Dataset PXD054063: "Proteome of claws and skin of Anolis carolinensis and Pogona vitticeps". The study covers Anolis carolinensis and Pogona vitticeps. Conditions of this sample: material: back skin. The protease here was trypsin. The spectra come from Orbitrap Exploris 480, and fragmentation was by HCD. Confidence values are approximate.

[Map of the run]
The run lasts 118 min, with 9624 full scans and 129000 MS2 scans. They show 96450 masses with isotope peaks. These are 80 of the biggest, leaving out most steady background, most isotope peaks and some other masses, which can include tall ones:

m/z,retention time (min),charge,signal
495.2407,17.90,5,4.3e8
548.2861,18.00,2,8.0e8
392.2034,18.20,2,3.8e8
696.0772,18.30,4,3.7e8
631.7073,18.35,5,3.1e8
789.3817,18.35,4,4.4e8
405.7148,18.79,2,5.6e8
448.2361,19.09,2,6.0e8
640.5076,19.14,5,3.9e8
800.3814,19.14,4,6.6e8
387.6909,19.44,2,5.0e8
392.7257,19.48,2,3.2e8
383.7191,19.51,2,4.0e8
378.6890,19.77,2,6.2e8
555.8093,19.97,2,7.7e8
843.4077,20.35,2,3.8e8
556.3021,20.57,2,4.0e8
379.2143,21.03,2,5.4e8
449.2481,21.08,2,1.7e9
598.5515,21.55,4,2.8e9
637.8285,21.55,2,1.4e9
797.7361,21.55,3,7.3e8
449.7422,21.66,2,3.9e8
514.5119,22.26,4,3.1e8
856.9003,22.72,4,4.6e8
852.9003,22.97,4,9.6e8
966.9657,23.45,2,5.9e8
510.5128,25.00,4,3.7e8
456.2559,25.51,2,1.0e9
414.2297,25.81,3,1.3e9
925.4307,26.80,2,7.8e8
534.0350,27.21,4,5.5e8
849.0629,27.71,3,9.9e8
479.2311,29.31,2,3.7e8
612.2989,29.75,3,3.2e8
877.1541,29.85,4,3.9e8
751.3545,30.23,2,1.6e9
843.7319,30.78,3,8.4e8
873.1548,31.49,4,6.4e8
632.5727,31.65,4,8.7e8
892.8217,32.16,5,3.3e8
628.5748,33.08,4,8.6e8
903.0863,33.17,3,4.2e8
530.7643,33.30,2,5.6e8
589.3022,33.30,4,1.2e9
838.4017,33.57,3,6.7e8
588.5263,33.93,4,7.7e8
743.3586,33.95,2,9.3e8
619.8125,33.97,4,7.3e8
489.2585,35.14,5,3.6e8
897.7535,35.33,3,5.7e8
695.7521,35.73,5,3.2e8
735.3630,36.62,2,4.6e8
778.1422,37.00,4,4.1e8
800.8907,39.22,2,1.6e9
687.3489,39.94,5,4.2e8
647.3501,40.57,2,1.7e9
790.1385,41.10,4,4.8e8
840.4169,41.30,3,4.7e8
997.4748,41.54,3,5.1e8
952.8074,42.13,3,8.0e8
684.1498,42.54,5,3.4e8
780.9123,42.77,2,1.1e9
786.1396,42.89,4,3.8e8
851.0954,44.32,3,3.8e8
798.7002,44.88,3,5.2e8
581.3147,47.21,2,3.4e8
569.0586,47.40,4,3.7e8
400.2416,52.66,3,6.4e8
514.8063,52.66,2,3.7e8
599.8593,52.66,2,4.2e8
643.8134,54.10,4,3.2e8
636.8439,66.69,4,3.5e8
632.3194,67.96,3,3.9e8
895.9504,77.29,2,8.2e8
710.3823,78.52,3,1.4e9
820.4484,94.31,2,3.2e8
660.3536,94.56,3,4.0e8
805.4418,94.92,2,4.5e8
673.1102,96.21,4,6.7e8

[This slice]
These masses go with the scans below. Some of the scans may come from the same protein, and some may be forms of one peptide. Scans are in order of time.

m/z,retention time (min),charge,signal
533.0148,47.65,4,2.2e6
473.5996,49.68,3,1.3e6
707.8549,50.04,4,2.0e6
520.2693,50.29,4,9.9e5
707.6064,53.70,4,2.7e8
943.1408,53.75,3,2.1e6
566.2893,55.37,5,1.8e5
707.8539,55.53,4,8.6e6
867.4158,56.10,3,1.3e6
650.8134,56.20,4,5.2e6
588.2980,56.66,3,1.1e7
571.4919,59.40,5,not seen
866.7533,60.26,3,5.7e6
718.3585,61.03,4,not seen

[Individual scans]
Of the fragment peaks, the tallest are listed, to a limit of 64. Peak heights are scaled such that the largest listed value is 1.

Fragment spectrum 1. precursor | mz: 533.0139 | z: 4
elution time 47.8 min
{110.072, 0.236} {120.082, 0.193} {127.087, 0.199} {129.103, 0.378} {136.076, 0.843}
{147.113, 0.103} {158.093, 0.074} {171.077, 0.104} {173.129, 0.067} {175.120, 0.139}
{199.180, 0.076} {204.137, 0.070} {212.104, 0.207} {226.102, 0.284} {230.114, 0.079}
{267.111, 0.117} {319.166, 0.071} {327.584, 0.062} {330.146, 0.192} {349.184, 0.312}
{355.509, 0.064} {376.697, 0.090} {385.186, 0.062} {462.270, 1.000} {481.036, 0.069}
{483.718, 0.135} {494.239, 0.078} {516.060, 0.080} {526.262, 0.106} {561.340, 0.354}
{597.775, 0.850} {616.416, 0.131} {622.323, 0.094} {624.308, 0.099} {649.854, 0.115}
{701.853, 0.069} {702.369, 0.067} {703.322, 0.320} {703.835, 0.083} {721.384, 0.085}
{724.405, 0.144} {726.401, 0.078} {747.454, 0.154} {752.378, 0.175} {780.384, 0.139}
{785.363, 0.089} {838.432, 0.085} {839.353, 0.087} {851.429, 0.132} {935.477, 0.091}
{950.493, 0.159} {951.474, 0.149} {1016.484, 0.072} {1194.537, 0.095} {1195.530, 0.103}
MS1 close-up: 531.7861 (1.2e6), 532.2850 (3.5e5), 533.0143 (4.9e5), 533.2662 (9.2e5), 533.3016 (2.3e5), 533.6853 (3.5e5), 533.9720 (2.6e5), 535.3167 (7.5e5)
Putative peptide: HENLKGGDDLDPNYVLSSR (almost certain)
Protein: Creatine kinase M-type (CKM, A0A6J0T6F6)
Annotation:
175.120 y1 +R
349.184 y3 +SS
462.270 y4 +L
561.340 y5 +V
724.405 y6 +Y
838.432 y7 +N
267.111 b2 +HE
494.239 b4 +NL
622.323 b5 +K
483.718 b9²⁺
1194.537 b11 +LD
597.775 b11²⁺
703.322 b13²⁺ +PN
158.093 y1-NH3
212.104 internal-PN
110.072 imm H
136.076 imm Y
1195.530 b11 isotope

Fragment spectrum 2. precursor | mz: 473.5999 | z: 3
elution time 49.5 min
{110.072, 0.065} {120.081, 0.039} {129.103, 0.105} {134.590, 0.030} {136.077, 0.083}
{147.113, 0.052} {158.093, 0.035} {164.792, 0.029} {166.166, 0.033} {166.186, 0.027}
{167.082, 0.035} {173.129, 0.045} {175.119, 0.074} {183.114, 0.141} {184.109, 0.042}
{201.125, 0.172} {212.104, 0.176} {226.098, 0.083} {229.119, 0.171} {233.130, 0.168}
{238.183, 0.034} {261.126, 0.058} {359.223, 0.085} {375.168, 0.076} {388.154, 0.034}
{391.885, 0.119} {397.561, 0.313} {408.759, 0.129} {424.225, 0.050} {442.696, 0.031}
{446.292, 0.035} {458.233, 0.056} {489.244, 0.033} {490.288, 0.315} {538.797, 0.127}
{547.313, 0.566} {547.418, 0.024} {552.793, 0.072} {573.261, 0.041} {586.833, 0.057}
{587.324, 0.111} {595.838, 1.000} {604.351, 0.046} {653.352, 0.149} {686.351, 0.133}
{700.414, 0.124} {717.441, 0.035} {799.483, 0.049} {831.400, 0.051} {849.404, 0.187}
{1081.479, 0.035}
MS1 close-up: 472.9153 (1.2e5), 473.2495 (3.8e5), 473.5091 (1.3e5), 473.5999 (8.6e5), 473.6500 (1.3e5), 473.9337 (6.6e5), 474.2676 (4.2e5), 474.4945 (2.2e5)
Putative peptide: LDPNYVLSSRVR (almost certain)
Protein: Creatine kinase M-type (CKM, A0A6J0T6F6)
Annotation:
175.119 y1 +R
604.351 y5
717.441 y6 +L
359.223 y6²⁺
408.759 y7²⁺ +V
490.288 y8²⁺ +Y
547.313 y9²⁺ +N
595.838 y10²⁺ +P
397.561 y10³⁺
653.352 y11²⁺ +D
229.119 b2 +LD
158.093 y1-NH3
587.324 y5-NH3
700.414 y6-NH3
799.483 y7-NH3
538.797 y9-NH3²⁺
586.833 y10-H2O²⁺
201.125 a2
184.109 internal-PN-CO
212.104 internal-PN
375.168 internal-PNY
136.077 imm Y

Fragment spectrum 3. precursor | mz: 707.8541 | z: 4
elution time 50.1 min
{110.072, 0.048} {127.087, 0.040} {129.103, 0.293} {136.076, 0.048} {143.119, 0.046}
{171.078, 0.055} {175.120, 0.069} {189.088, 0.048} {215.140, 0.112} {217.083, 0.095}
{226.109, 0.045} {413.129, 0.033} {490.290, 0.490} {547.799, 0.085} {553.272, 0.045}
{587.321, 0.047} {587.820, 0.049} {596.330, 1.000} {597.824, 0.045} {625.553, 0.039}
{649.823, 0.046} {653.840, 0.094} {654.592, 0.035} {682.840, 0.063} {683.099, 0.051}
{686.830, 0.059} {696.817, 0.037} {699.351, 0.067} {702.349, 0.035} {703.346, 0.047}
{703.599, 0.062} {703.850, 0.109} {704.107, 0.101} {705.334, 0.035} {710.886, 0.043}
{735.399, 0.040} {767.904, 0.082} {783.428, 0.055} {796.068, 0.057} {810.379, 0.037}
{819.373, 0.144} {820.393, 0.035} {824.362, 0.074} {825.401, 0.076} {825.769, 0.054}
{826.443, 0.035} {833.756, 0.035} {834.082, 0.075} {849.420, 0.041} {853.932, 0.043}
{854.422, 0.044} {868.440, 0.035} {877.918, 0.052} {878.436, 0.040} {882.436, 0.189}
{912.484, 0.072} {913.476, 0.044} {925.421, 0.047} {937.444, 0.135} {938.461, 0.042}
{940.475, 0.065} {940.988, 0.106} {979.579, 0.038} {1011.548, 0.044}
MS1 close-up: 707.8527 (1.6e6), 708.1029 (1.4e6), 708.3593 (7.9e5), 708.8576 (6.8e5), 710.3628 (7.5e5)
Putative peptide: TDLNHENLKGGDDLDPN(deam)YVLSSRVR (almost certain)
Protein: Creatine kinase M-type (CKM, A0A6J0T6F6)
Annotation:
175.120 y1 +R
979.579 y8
490.290 y8²⁺
547.799 y9²⁺ +N(deam)
596.330 y10²⁺ +P
653.840 y11²⁺ +D
767.904 y13²⁺ +DL
825.401 y14²⁺ +D
853.932 y15²⁺ +G
882.436 y16²⁺ +G
833.756 y22³⁺
217.083 b2 +TD
824.362 b7
937.444 b8 +L
705.334 b13²⁺
819.373 b15²⁺ +LD
925.421 b17²⁺ +PN(deam)
587.321 y5-NH3
587.820 y10-NH3²⁺
553.272 b10-NH3²⁺
696.817 b13-NH3²⁺
810.379 b15-H2O²⁺
189.088 a2
703.346 prec-H2O⁴⁺
703.599 prec-NH3⁴⁺
110.072 imm H
136.076 imm Y
703.850 prec-NH3⁴⁺ isotope
704.107 prec-NH3⁴⁺ 2nd isotope

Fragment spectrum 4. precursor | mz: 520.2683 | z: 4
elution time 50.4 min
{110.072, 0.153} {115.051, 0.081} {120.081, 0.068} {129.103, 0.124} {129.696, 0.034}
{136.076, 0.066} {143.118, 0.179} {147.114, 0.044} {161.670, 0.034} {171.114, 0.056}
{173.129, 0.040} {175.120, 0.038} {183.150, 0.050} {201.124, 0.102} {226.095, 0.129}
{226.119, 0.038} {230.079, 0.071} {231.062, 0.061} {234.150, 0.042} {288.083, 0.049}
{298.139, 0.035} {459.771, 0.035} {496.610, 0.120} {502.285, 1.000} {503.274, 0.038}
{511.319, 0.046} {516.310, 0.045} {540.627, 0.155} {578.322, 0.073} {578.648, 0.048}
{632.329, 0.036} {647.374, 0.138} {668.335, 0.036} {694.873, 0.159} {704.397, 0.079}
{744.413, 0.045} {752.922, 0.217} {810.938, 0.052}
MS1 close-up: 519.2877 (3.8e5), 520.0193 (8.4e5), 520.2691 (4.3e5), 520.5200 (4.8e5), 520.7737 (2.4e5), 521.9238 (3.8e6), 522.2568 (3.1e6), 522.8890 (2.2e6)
Putative peptide: GGDDLDPNYVLSSRVRTGR with an M+1 precursor (almost certain)
Protein: Creatine kinase M-type (CKM, A0A6J0T6F6)
Annotation:
175.120 y1 +R
459.771 y8²⁺
516.310 y9²⁺ +L
647.374 y11²⁺ +YV
704.397 y12²⁺ +N
752.922 y13²⁺ +P
502.285 y13³⁺
540.627 y14³⁺ +D
578.322 y15³⁺ +L
115.051 b2 +GG
230.079 b3 +D
744.413 y13-NH3²⁺
173.129 internal-LS-CO
201.124 internal-LS
231.062 internal-DD
288.083 internal-GDD
136.076 imm Y

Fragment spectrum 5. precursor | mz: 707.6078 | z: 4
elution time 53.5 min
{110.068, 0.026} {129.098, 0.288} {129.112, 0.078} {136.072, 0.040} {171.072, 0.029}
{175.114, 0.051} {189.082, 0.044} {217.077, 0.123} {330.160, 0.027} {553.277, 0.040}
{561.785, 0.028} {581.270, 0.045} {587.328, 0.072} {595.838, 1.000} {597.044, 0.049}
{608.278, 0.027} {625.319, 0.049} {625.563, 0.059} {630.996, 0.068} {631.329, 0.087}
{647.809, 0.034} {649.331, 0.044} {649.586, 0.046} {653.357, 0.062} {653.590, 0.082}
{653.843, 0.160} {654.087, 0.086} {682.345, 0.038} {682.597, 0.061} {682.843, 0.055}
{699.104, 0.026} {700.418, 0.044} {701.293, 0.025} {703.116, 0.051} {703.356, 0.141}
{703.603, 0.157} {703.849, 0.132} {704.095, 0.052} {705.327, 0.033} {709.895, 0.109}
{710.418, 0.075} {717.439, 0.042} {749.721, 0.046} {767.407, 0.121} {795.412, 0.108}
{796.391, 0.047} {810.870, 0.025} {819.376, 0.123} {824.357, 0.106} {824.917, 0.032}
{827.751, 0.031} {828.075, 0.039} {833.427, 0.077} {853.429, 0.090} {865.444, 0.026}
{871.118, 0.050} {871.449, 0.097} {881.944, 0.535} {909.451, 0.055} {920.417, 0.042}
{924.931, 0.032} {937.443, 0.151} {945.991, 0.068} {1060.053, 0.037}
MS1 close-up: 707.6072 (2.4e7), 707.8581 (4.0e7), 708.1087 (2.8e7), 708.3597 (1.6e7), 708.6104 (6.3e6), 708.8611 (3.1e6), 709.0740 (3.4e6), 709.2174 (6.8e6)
Compared with scan 3, the neutral mass is about 0.99 Da lighter. The peaks in common include that scan's b7, b8, b13²⁺ and b15²⁺. Moved by the same mass, divided by the ion's charge: scan 3's b17²⁺ to 924.931, y10²⁺ to 595.838, y11²⁺ to 653.357, y13²⁺ to 767.407, y14²⁺ to 824.917.
Putative peptide: TDLNHENLKGGDDLDPNYVLSSRVR (almost certain)
Protein: Creatine kinase M-type (CKM, A0A6J0T6F6)
Annotation:
717.439 y6
595.838 y10²⁺
653.357 y11²⁺ +D
709.895 y12²⁺ +L
767.407 y13²⁺ +D
824.917 y14²⁺ +D
853.429 y15²⁺ +G
881.944 y16²⁺ +G
945.991 y17²⁺ +K
630.996 y17³⁺
749.721 y20³⁺ +ENL
795.412 y21³⁺ +H
833.427 y22³⁺ +N
625.319 y22⁴⁺
871.118 y23³⁺ +L
653.590 y23⁴⁺
909.451 y24³⁺ +D
682.345 y24⁴⁺
581.270 b5
824.357 b7 +EN
937.443 b8 +L
561.785 b10²⁺ +KG
647.809 b12²⁺ +GD
705.327 b13²⁺ +D
819.376 b15²⁺ +LD
924.931 b17²⁺ +PN
587.328 y5-NH3
700.418 y6-NH3
920.417 b8-NH3
553.277 b10-NH3²⁺
810.870 b15-NH3²⁺
703.356 prec-NH3⁴⁺
631.329 y17³⁺ isotope
653.843 y23⁴⁺ isotope
682.597 y24⁴⁺ isotope
682.843 y24⁴⁺ 2nd isotope
703.603 prec-NH3⁴⁺ isotope
703.849 prec-NH3⁴⁺ 2nd isotope
704.095 prec-NH3⁴⁺ 3rd isotope
871.449 y23³⁺ isotope

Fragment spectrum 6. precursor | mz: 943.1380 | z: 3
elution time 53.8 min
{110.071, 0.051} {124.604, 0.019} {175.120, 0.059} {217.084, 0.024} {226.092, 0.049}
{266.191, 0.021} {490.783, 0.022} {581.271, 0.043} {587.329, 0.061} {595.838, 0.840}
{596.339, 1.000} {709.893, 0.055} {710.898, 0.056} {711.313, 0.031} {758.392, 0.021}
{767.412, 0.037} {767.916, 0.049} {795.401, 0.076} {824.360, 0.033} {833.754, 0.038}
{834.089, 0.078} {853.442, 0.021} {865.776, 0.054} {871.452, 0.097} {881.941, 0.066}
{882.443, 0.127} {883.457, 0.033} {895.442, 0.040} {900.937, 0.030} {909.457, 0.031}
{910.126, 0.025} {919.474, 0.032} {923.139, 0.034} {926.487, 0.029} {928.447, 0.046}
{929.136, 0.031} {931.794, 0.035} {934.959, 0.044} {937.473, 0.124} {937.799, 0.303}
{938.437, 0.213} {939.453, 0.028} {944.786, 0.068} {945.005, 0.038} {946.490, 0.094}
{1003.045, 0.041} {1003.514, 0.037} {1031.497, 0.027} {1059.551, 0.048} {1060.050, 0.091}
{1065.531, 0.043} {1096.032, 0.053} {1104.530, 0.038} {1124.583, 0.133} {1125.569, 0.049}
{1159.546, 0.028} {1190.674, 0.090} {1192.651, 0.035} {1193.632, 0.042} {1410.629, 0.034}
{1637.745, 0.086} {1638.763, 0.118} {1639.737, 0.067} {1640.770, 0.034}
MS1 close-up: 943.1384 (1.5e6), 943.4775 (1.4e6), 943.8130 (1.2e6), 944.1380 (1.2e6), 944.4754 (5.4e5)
The same neutral mass as scan 5, at another charge and at about the same time. The peaks in common include that scan's b5, b7, y10²⁺, y12²⁺, y13²⁺, y15²⁺, y16²⁺ and y24³⁺.
Putative peptide: TDLNHENLKGGDDLDPNYVLSSRVR (highly likely)
Protein: Creatine kinase M-type (CKM, A0A6J0T6F6)
Annotation:
175.120 y1 +R
1190.674 y10
595.838 y10²⁺
709.893 y12²⁺ +LD
767.412 y13²⁺ +D
853.442 y15²⁺ +GD
881.941 y16²⁺ +G
1059.551 y19²⁺ +NLK
909.457 y24³⁺
217.084 b2 +TD
581.271 b5 +LNH
824.360 b7 +EN
1065.531 b9 +LK
1637.745 b15
587.329 y5-NH3
758.392 y13-H2O²⁺
1104.530 b10-H2O
937.473 prec-NH3³⁺
110.071 imm H
596.339 y10²⁺ isotope
767.916 y13²⁺ isotope
882.443 y16²⁺ isotope
1060.050 y19²⁺ isotope

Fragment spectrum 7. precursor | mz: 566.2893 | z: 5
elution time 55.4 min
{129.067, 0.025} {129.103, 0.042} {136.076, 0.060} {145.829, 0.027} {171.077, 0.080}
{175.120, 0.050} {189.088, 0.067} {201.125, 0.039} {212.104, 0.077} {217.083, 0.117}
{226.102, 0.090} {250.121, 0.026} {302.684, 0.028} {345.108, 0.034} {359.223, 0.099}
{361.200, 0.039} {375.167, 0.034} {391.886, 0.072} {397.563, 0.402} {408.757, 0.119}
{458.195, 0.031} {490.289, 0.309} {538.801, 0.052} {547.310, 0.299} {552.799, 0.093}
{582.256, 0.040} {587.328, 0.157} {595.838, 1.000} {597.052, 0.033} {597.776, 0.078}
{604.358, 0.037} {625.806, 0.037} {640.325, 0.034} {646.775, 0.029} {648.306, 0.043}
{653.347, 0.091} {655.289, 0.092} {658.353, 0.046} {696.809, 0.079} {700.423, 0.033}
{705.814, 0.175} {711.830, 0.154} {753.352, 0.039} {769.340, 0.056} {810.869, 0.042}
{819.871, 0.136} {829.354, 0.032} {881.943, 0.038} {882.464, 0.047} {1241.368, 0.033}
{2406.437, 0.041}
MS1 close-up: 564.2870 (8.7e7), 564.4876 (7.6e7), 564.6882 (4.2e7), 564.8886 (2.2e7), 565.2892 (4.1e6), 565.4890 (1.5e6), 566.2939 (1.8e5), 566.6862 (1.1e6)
The same neutral mass as scan 5, in a different charge state, but 2 min later. The peaks in common include that scan's y10²⁺, y11²⁺ and y16²⁺.
Putative peptide: TDLNHENLKGGDDLDPNYVLSSRVR (highly likely)
Protein: Creatine kinase M-type (CKM, A0A6J0T6F6)
Annotation:
175.120 y1 +R
604.358 y5
302.684 y5²⁺
359.223 y6²⁺ +L
408.757 y7²⁺ +V
490.289 y8²⁺ +Y
547.310 y9²⁺ +N
595.838 y10²⁺ +P
397.563 y10³⁺
653.347 y11²⁺ +D
881.943 y16²⁺
217.083 b2 +TD
587.328 y5-NH3
538.801 y9-NH3²⁺
696.809 b13-NH3²⁺
753.352 b14-NH3²⁺
810.869 b15-NH3²⁺
189.088 a2
201.125 internal-LS
212.104 internal-PN
345.108 internal-GGDD
375.167 internal-PNY
136.076 imm Y

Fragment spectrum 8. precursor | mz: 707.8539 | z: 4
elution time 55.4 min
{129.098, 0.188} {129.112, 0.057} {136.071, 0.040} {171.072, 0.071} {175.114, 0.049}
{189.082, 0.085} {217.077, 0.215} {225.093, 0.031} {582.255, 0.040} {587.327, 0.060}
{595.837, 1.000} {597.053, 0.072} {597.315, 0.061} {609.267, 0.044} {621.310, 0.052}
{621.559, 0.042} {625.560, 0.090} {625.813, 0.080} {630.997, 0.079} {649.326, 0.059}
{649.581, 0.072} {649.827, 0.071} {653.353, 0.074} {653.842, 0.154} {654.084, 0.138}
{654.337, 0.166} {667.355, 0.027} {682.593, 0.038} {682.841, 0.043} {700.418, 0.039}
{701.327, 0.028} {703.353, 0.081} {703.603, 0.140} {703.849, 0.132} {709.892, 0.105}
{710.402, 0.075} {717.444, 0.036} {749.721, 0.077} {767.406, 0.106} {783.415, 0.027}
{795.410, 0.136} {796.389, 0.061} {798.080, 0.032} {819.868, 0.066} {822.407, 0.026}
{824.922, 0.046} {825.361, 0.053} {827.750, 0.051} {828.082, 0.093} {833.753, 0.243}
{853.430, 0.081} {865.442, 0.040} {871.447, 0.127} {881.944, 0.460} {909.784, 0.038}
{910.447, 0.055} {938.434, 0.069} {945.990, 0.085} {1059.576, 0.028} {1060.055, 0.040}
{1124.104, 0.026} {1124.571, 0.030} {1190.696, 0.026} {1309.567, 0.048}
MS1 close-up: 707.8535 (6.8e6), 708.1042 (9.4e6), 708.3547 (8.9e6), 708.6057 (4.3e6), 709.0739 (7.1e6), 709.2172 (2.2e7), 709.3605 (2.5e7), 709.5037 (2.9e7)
Against scan 7, the neutral mass is about 0.98 Da heavier. Recurring here: that scan's y10²⁺, y11²⁺ and y16²⁺.
Putative peptide: TDLNHEN(deam)LKGGDDLDPNYVLSSRVR (about even); or TDLN(deam)HENLKGGDDLDPNYVLSSRVR (about even)
Protein: Creatine kinase M-type (CKM, A0A6J0T6F6)
Annotation under the best match:
717.444 y6
595.837 y10²⁺
653.353 y11²⁺ +D
709.892 y12²⁺ +L
767.406 y13²⁺ +D
824.922 y14²⁺ +D
853.430 y15²⁺ +G
881.944 y16²⁺ +G
945.990 y17²⁺ +K
630.997 y17³⁺
1060.055 y19²⁺ +N(deam)L
1124.571 y20²⁺ +E
833.753 y22³⁺ +NH
625.560 y22⁴⁺
871.447 y23³⁺ +L
909.784 y24³⁺ +D
682.593 y24⁴⁺
938.434 b8
819.868 b15²⁺
587.327 y5-NH3
700.418 y6-NH3
703.353 prec-H2O⁴⁺
703.603 prec-NH3⁴⁺
625.813 y22⁴⁺ isotope
682.841 y24⁴⁺ isotope
703.849 prec-NH3⁴⁺ isotope

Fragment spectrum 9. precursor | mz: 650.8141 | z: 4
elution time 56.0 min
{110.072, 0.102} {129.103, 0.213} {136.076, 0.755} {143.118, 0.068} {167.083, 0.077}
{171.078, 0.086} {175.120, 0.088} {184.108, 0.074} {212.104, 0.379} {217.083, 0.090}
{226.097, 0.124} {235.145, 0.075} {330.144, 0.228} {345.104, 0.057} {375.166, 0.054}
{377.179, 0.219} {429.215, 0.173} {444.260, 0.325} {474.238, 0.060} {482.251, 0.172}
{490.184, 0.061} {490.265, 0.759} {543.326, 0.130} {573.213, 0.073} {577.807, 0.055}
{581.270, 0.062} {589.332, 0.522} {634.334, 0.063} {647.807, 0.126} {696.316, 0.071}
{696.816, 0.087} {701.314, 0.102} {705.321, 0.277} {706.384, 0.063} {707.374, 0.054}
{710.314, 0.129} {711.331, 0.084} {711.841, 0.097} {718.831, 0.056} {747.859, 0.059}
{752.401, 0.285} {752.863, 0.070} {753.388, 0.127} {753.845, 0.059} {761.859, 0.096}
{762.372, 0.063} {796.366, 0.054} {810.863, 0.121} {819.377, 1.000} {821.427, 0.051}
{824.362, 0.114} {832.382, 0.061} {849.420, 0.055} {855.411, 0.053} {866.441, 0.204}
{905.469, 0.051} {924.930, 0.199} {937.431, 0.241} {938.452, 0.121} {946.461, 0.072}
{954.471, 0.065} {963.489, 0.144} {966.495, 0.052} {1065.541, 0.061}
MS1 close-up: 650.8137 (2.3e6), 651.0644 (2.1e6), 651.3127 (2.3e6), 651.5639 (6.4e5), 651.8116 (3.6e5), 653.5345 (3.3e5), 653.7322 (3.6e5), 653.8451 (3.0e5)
Putative peptide: TDLNHENLKGGDDLDPNYVLS(fo)SR (about even); or TDLNHENLKGGDDLDPNYVLSS(fo)R (about even)
Protein: Creatine kinase M-type (CKM, A0A6J0T6F6)
Annotation under the best match:
175.120 y1 +R
377.179 y3 +S(fo)S
490.265 y4 +L
589.332 y5 +V
752.401 y6 +Y
866.441 y7 +N
963.489 y8 +P
482.251 y8²⁺
711.331 y12²⁺
217.083 b2 +TD
581.270 b5 +LNH
710.314 b6 +E
824.362 b7 +N
937.431 b8 +L
1065.541 b9 +K
647.807 b12²⁺ +GGD
705.321 b13²⁺ +D
761.859 b14²⁺ +L
819.377 b15²⁺ +D
924.930 b17²⁺ +PN
849.420 y7-NH3
946.461 y8-NH3
696.316 b13-H2O²⁺
752.863 b14-H2O²⁺
810.863 b15-NH3²⁺
796.366 a7
184.108 internal-PN-CO
212.104 internal-PN
345.104 internal-GGDD
375.166 internal-PNY
474.238 internal-PNYV
110.072 imm H
136.076 imm Y
696.816 b13-H2O²⁺ isotope

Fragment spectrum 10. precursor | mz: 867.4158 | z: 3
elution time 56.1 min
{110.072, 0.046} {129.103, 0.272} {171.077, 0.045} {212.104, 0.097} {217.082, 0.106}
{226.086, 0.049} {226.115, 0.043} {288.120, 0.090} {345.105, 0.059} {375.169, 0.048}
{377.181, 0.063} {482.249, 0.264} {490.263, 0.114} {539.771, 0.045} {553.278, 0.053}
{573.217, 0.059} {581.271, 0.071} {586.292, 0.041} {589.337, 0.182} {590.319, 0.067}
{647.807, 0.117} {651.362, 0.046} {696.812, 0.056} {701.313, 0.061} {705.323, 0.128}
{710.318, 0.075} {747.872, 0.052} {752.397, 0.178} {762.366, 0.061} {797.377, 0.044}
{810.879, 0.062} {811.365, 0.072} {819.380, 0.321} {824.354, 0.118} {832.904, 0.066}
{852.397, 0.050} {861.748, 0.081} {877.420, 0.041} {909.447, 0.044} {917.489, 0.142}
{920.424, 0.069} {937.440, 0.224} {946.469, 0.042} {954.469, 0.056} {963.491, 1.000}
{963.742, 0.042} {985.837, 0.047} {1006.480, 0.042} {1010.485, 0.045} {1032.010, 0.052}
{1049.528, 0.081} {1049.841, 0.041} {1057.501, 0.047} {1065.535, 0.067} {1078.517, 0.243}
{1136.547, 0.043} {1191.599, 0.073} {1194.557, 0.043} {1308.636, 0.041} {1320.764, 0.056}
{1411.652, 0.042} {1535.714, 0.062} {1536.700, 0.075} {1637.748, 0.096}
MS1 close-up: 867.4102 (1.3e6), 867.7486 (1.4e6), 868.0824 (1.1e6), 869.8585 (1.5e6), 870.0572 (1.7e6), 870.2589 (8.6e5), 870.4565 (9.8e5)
Putative peptide: TDLNHENLKGGDDLDPNYVLS(fo)SR (about even); or TDLNHENLKGGDDLDPNYVLSS(fo)R (about even)
Protein: Creatine kinase M-type (CKM, A0A6J0T6F6)
Annotation under the best match:
377.181 y3 +S(fo)SR
490.263 y4 +L
589.337 y5 +V
752.397 y6 +Y
963.491 y8 +PN
482.249 y8²⁺
1078.517 y9 +D
539.771 y9²⁺
1191.599 y10 +L
1535.714 y14
1010.485 y18²⁺
217.082 b2 +TD
581.271 b5 +LNH
710.318 b6 +E
824.354 b7 +N
937.440 b8 +L
1065.535 b9 +K
647.807 b12²⁺ +GGD
705.323 b13²⁺ +D
1637.748 b15 +LD
819.380 b15²⁺
946.469 y8-NH3
920.424 b8-NH3
696.812 b13-NH3²⁺
553.278 a5
909.447 a8
861.748 prec-NH3³⁺
212.104 internal-PN
345.105 internal-GGDD
375.169 internal-PNY
110.072 imm H

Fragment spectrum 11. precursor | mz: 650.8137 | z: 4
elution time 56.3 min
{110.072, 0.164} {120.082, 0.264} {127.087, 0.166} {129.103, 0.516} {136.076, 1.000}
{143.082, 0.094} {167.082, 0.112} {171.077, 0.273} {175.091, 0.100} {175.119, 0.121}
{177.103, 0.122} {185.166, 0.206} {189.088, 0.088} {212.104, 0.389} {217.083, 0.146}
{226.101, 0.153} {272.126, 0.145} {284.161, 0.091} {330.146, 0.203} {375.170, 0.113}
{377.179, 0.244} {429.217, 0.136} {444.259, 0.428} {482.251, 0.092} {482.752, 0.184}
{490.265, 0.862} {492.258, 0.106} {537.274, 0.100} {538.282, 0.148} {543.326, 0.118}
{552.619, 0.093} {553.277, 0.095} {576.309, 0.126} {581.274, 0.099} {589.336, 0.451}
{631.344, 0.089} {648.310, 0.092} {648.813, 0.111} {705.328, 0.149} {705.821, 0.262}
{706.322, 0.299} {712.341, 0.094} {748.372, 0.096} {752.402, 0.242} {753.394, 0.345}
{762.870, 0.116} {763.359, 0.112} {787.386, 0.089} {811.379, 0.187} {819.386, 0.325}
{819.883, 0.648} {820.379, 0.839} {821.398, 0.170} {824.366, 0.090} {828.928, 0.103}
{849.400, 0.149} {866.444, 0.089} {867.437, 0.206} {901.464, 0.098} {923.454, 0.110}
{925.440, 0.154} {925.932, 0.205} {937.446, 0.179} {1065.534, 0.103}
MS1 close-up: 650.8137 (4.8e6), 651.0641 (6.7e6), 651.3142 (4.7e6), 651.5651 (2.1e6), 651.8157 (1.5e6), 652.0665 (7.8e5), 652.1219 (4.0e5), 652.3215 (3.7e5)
Putative peptide: TDLNHENLKGGDDLDPNYVLS(fo)SR (about even); or TDLNHENLKGGDDLDPNYVLSS(fo)R (about even)
Protein: Creatine kinase M-type (CKM, A0A6J0T6F6)
Annotation under the best match:
175.119 y1 +R
377.179 y3 +S(fo)S
490.265 y4 +L
589.336 y5 +V
752.402 y6 +Y
866.444 y7 +N
482.251 y8²⁺ +P
217.083 b2 +TD
581.274 b5 +LNH
824.366 b7 +EN
937.446 b8 +L
1065.534 b9 +K
705.328 b13²⁺
819.386 b15²⁺ +LD
553.277 b10-NH3²⁺
189.088 a2
375.170 internal-PNY
110.072 imm H
136.076 imm Y

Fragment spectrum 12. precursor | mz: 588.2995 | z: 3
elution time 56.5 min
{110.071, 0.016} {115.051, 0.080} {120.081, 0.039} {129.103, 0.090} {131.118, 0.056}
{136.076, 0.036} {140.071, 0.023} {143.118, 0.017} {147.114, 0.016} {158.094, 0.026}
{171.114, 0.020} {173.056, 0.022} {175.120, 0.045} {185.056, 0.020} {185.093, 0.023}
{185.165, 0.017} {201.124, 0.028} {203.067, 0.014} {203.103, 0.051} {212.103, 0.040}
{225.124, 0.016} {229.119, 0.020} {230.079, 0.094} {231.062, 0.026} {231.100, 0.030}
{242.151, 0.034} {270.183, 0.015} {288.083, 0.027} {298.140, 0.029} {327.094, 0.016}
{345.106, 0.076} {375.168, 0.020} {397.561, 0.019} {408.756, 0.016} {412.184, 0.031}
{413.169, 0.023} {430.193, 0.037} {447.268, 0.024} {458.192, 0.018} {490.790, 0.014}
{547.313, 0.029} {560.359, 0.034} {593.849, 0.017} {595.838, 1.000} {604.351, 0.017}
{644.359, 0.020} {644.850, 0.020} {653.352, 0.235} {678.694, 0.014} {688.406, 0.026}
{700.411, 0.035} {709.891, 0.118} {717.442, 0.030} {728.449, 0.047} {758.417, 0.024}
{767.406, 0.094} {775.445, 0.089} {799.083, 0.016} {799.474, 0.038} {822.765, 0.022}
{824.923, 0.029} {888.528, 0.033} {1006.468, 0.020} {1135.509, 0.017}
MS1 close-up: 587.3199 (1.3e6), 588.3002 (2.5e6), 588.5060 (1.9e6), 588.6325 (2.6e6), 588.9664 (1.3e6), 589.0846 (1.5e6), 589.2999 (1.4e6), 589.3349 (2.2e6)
Compared with scan 2, the neutral mass is about 344.10 Da heavier. Shared peaks include that scan's y1, y5, y6, y7²⁺, y9²⁺, y10²⁺ and y11²⁺.
Putative peptide: GGDDLDPNYVLSSRVR (almost certain)
Protein: Creatine kinase M-type (CKM, A0A6J0T6F6)
Annotation:
175.120 y1 +R
604.351 y5
717.442 y6 +L
408.756 y7²⁺ +V
547.313 y9²⁺ +NY
595.838 y10²⁺ +P
653.352 y11²⁺ +D
709.891 y12²⁺ +L
767.406 y13²⁺ +D
824.923 y14²⁺ +D
115.051 b2 +GG
230.079 b3 +D
345.106 b4 +D
458.192 b5 +L
158.094 y1-NH3
700.411 y6-NH3
799.474 y7-NH3
327.094 b4-H2O
430.193 a5
173.056 internal-GD
201.124 internal-LS
203.067 internal-DD-CO
212.103 internal-PN
229.119 internal-DL
231.062 internal-DD
288.083 internal-GDD
375.168 internal-PNY
136.076 imm Y

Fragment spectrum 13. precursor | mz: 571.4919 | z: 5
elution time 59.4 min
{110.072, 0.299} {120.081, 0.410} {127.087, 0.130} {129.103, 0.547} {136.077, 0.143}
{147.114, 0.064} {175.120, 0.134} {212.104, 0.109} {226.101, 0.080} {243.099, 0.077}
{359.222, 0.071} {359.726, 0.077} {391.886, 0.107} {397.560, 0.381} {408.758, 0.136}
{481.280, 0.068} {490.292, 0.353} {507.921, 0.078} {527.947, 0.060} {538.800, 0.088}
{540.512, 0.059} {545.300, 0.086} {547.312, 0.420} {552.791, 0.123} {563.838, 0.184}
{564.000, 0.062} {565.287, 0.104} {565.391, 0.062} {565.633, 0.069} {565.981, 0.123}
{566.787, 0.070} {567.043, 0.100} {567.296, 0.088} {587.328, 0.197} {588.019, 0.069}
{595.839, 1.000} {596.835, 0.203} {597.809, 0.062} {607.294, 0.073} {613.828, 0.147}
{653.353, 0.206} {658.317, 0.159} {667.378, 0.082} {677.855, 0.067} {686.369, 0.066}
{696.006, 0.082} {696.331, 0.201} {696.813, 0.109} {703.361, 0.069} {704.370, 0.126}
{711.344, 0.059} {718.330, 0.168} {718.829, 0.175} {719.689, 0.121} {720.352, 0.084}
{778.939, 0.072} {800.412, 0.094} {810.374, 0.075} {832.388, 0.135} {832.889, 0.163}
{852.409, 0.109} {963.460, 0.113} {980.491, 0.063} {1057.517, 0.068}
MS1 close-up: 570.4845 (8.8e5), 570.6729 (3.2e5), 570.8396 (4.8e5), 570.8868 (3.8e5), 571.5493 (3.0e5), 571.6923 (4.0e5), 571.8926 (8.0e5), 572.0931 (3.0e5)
Putative peptide: (+26)-TDLNHENLKGGDDLDPNYVLSSRVR (about even)
Protein: Creatine kinase M-type (CKM, A0A6J0T6F6), if the peptide is right
Annotation:
175.120 y1 +R
359.222 y6²⁺
408.758 y7²⁺ +V
490.292 y8²⁺ +Y
547.312 y9²⁺ +N
595.839 y10²⁺ +P
397.560 y10³⁺
653.353 y11²⁺ +D
243.099 b2 +(+26)-TD
607.294 b5 +LNH
963.460 b8 +ENL
718.330 b13²⁺
832.388 b15²⁺ +LD
587.328 y5-NH3
481.280 y8-H2O²⁺
538.800 y9-NH3²⁺
212.104 internal-PN
110.072 imm H
136.077 imm Y
718.829 b13²⁺ isotope
832.889 b15²⁺ isotope

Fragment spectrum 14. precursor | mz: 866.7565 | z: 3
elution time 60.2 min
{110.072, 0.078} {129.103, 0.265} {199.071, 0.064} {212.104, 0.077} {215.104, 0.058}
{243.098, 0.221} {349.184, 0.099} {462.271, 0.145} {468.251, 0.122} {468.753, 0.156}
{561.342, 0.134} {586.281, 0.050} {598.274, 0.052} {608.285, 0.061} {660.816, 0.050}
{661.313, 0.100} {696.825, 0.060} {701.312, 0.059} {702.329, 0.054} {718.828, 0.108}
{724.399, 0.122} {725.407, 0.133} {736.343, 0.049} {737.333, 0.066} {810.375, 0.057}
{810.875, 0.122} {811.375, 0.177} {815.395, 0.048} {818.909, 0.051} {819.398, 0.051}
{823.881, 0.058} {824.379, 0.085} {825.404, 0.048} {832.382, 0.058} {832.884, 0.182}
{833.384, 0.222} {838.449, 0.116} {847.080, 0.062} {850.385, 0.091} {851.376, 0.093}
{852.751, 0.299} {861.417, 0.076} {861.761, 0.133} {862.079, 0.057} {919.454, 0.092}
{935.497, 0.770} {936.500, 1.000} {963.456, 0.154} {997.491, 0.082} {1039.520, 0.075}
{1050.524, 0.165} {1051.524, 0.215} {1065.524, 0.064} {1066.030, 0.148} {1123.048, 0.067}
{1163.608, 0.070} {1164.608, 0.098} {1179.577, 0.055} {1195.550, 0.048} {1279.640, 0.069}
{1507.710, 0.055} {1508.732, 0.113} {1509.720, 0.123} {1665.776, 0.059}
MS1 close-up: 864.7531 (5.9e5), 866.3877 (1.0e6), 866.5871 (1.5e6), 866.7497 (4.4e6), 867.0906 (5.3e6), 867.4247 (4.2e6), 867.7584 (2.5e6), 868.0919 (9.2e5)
Relative to scan 1, the neutral mass is about 469.22 Da heavier. Recurring here: scan 1's y3, y4, y5, y6 and y7. Shifted by that mass, divided by the ion's charge: that scan's b4 to 963.456 (b8 here), b11²⁺ to 832.382 (b15²⁺ here).
Putative peptide: (+26)-TDLNHENLKGGDDLDPNYVLSSR (more likely than not)
Protein: Creatine kinase M-type (CKM, A0A6J0T6F6), if the peptide is right
Annotation:
349.184 y3 +SSR
462.271 y4 +L
561.342 y5 +V
724.399 y6 +Y
838.449 y7 +N
935.497 y8 +P
468.251 y8²⁺
1050.524 y9 +D
1163.608 y10 +L
1507.710 y14
243.098 b2 +(+26)-TD
963.456 b8
660.816 b12²⁺
832.382 b15²⁺ +DLD
215.104 a2
110.072 imm H
1051.524 y9 isotope
1164.608 y10 isotope

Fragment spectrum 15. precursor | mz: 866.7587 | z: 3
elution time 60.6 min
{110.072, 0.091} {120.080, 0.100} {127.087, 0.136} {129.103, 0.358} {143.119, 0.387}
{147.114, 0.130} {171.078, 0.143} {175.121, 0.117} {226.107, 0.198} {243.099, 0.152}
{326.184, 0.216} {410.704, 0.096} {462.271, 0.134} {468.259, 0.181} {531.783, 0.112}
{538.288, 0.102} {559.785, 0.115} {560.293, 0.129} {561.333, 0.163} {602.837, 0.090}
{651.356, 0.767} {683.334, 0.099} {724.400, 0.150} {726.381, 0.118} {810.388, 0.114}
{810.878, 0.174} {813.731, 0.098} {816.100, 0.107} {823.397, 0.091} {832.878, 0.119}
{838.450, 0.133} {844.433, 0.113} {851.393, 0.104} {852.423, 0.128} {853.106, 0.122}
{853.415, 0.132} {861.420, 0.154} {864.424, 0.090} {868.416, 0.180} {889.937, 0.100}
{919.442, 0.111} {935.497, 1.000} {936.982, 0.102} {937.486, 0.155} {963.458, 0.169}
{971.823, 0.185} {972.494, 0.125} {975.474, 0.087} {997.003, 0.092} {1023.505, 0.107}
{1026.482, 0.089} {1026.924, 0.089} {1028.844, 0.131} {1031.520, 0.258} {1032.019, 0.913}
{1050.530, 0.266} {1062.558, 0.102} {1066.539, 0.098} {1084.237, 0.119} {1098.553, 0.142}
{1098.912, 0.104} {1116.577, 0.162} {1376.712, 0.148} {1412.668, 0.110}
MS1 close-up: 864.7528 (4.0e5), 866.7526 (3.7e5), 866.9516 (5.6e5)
Putative peptide: (+26)-TDLNHENLKGGDDLDPNYVLSSR (less likely)
Protein: Creatine kinase M-type (CKM, A0A6J0T6F6), if the peptide is right
Annotation:
175.121 y1 +R
462.271 y4 +LSS
561.333 y5 +V
724.400 y6 +Y
838.450 y7 +N
935.497 y8 +P
468.259 y8²⁺
1050.530 y9 +D
243.099 b2 +(+26)-TD
963.458 b8
823.397 b15-H2O²⁺
110.072 imm H

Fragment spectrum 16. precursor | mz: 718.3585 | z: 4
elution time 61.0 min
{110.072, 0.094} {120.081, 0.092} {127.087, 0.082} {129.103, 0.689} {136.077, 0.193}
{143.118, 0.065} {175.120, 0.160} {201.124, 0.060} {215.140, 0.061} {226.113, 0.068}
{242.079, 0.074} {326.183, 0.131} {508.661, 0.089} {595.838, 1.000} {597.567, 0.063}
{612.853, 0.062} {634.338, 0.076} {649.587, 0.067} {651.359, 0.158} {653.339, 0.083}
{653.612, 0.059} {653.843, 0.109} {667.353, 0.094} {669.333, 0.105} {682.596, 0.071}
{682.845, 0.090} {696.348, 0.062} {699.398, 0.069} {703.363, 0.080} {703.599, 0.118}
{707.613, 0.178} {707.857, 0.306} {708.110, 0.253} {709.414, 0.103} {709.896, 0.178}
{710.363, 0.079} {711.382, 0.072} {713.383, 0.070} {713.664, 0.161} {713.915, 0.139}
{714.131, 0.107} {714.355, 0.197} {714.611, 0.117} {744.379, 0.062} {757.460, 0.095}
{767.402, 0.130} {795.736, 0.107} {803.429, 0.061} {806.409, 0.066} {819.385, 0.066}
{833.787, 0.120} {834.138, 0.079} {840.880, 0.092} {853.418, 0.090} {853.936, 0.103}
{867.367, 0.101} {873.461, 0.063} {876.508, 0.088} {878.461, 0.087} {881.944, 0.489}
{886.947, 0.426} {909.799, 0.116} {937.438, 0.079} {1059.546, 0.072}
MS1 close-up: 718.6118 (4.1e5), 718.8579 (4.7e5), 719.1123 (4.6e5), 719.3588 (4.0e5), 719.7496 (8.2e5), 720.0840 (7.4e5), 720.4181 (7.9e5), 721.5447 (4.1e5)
Putative peptide: (carb)-TDLNHENLKGGDDLDPNYVLSSRVR (less likely)
Protein: Creatine kinase M-type (CKM, A0A6J0T6F6), if the peptide is right
Annotation:
175.120 y1 +R
595.838 y10²⁺
653.339 y11²⁺ +D
709.896 y12²⁺ +L
767.402 y13²⁺ +D
853.418 y15²⁺ +GD
881.944 y16²⁺ +G
1059.546 y19²⁺ +NLK
867.367 b7
840.880 b15²⁺
242.079 b2-H2O
110.072 imm H
136.077 imm Y
653.843 y11²⁺ isotope

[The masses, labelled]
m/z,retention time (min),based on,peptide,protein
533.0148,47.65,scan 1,HENLKGGDDLDPNYVLSSR,CKM
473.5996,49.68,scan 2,LDPNYVLSSRVR,CKM
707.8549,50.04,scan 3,TDLNHENLKGGDDLDPN(deam)YVLSSRVR,CKM
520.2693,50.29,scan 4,GGDDLDPNYVLSSRVRTGR with an M+1 precursor,CKM
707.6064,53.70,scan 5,TDLNHENLKGGDDLDPNYVLSSRVR,CKM
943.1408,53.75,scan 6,TDLNHENLKGGDDLDPNYVLSSRVR,CKM
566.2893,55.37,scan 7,TDLNHENLKGGDDLDPNYVLSSRVR,CKM
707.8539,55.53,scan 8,TDLNHEN(deam)LKGGDDLDPNYVLSSRVR (site uncertain),CKM
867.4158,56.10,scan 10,TDLNHENLKGGDDLDPNYVLS(fo)SR (site uncertain),CKM
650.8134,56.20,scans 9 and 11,TDLNHENLKGGDDLDPNYVLS(fo)SR (site uncertain),CKM
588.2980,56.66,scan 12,GGDDLDPNYVLSSRVR,CKM
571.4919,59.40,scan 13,(+26)-TDLNHENLKGGDDLDPNYVLSSRVR (only a guess),"CKM, if the peptide is right"
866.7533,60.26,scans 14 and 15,(+26)-TDLNHENLKGGDDLDPNYVLSSR (uncertain),"CKM, if the peptide is right"
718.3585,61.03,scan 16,(carb)-TDLNHENLKGGDDLDPNYVLSSRVR (only a guess),"CKM, if the peptide is right"

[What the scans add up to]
- Scans 1, 2, 3, 4, 5, 6, 7, 8, 9, 10, 11 and 12: 6 peptides of Creatine kinase M-type (CKM, A0A6J0T6F6). These scans cover residues 108-135 of its 381 residues. Scans 13, 14, 15 and 16 may belong here too.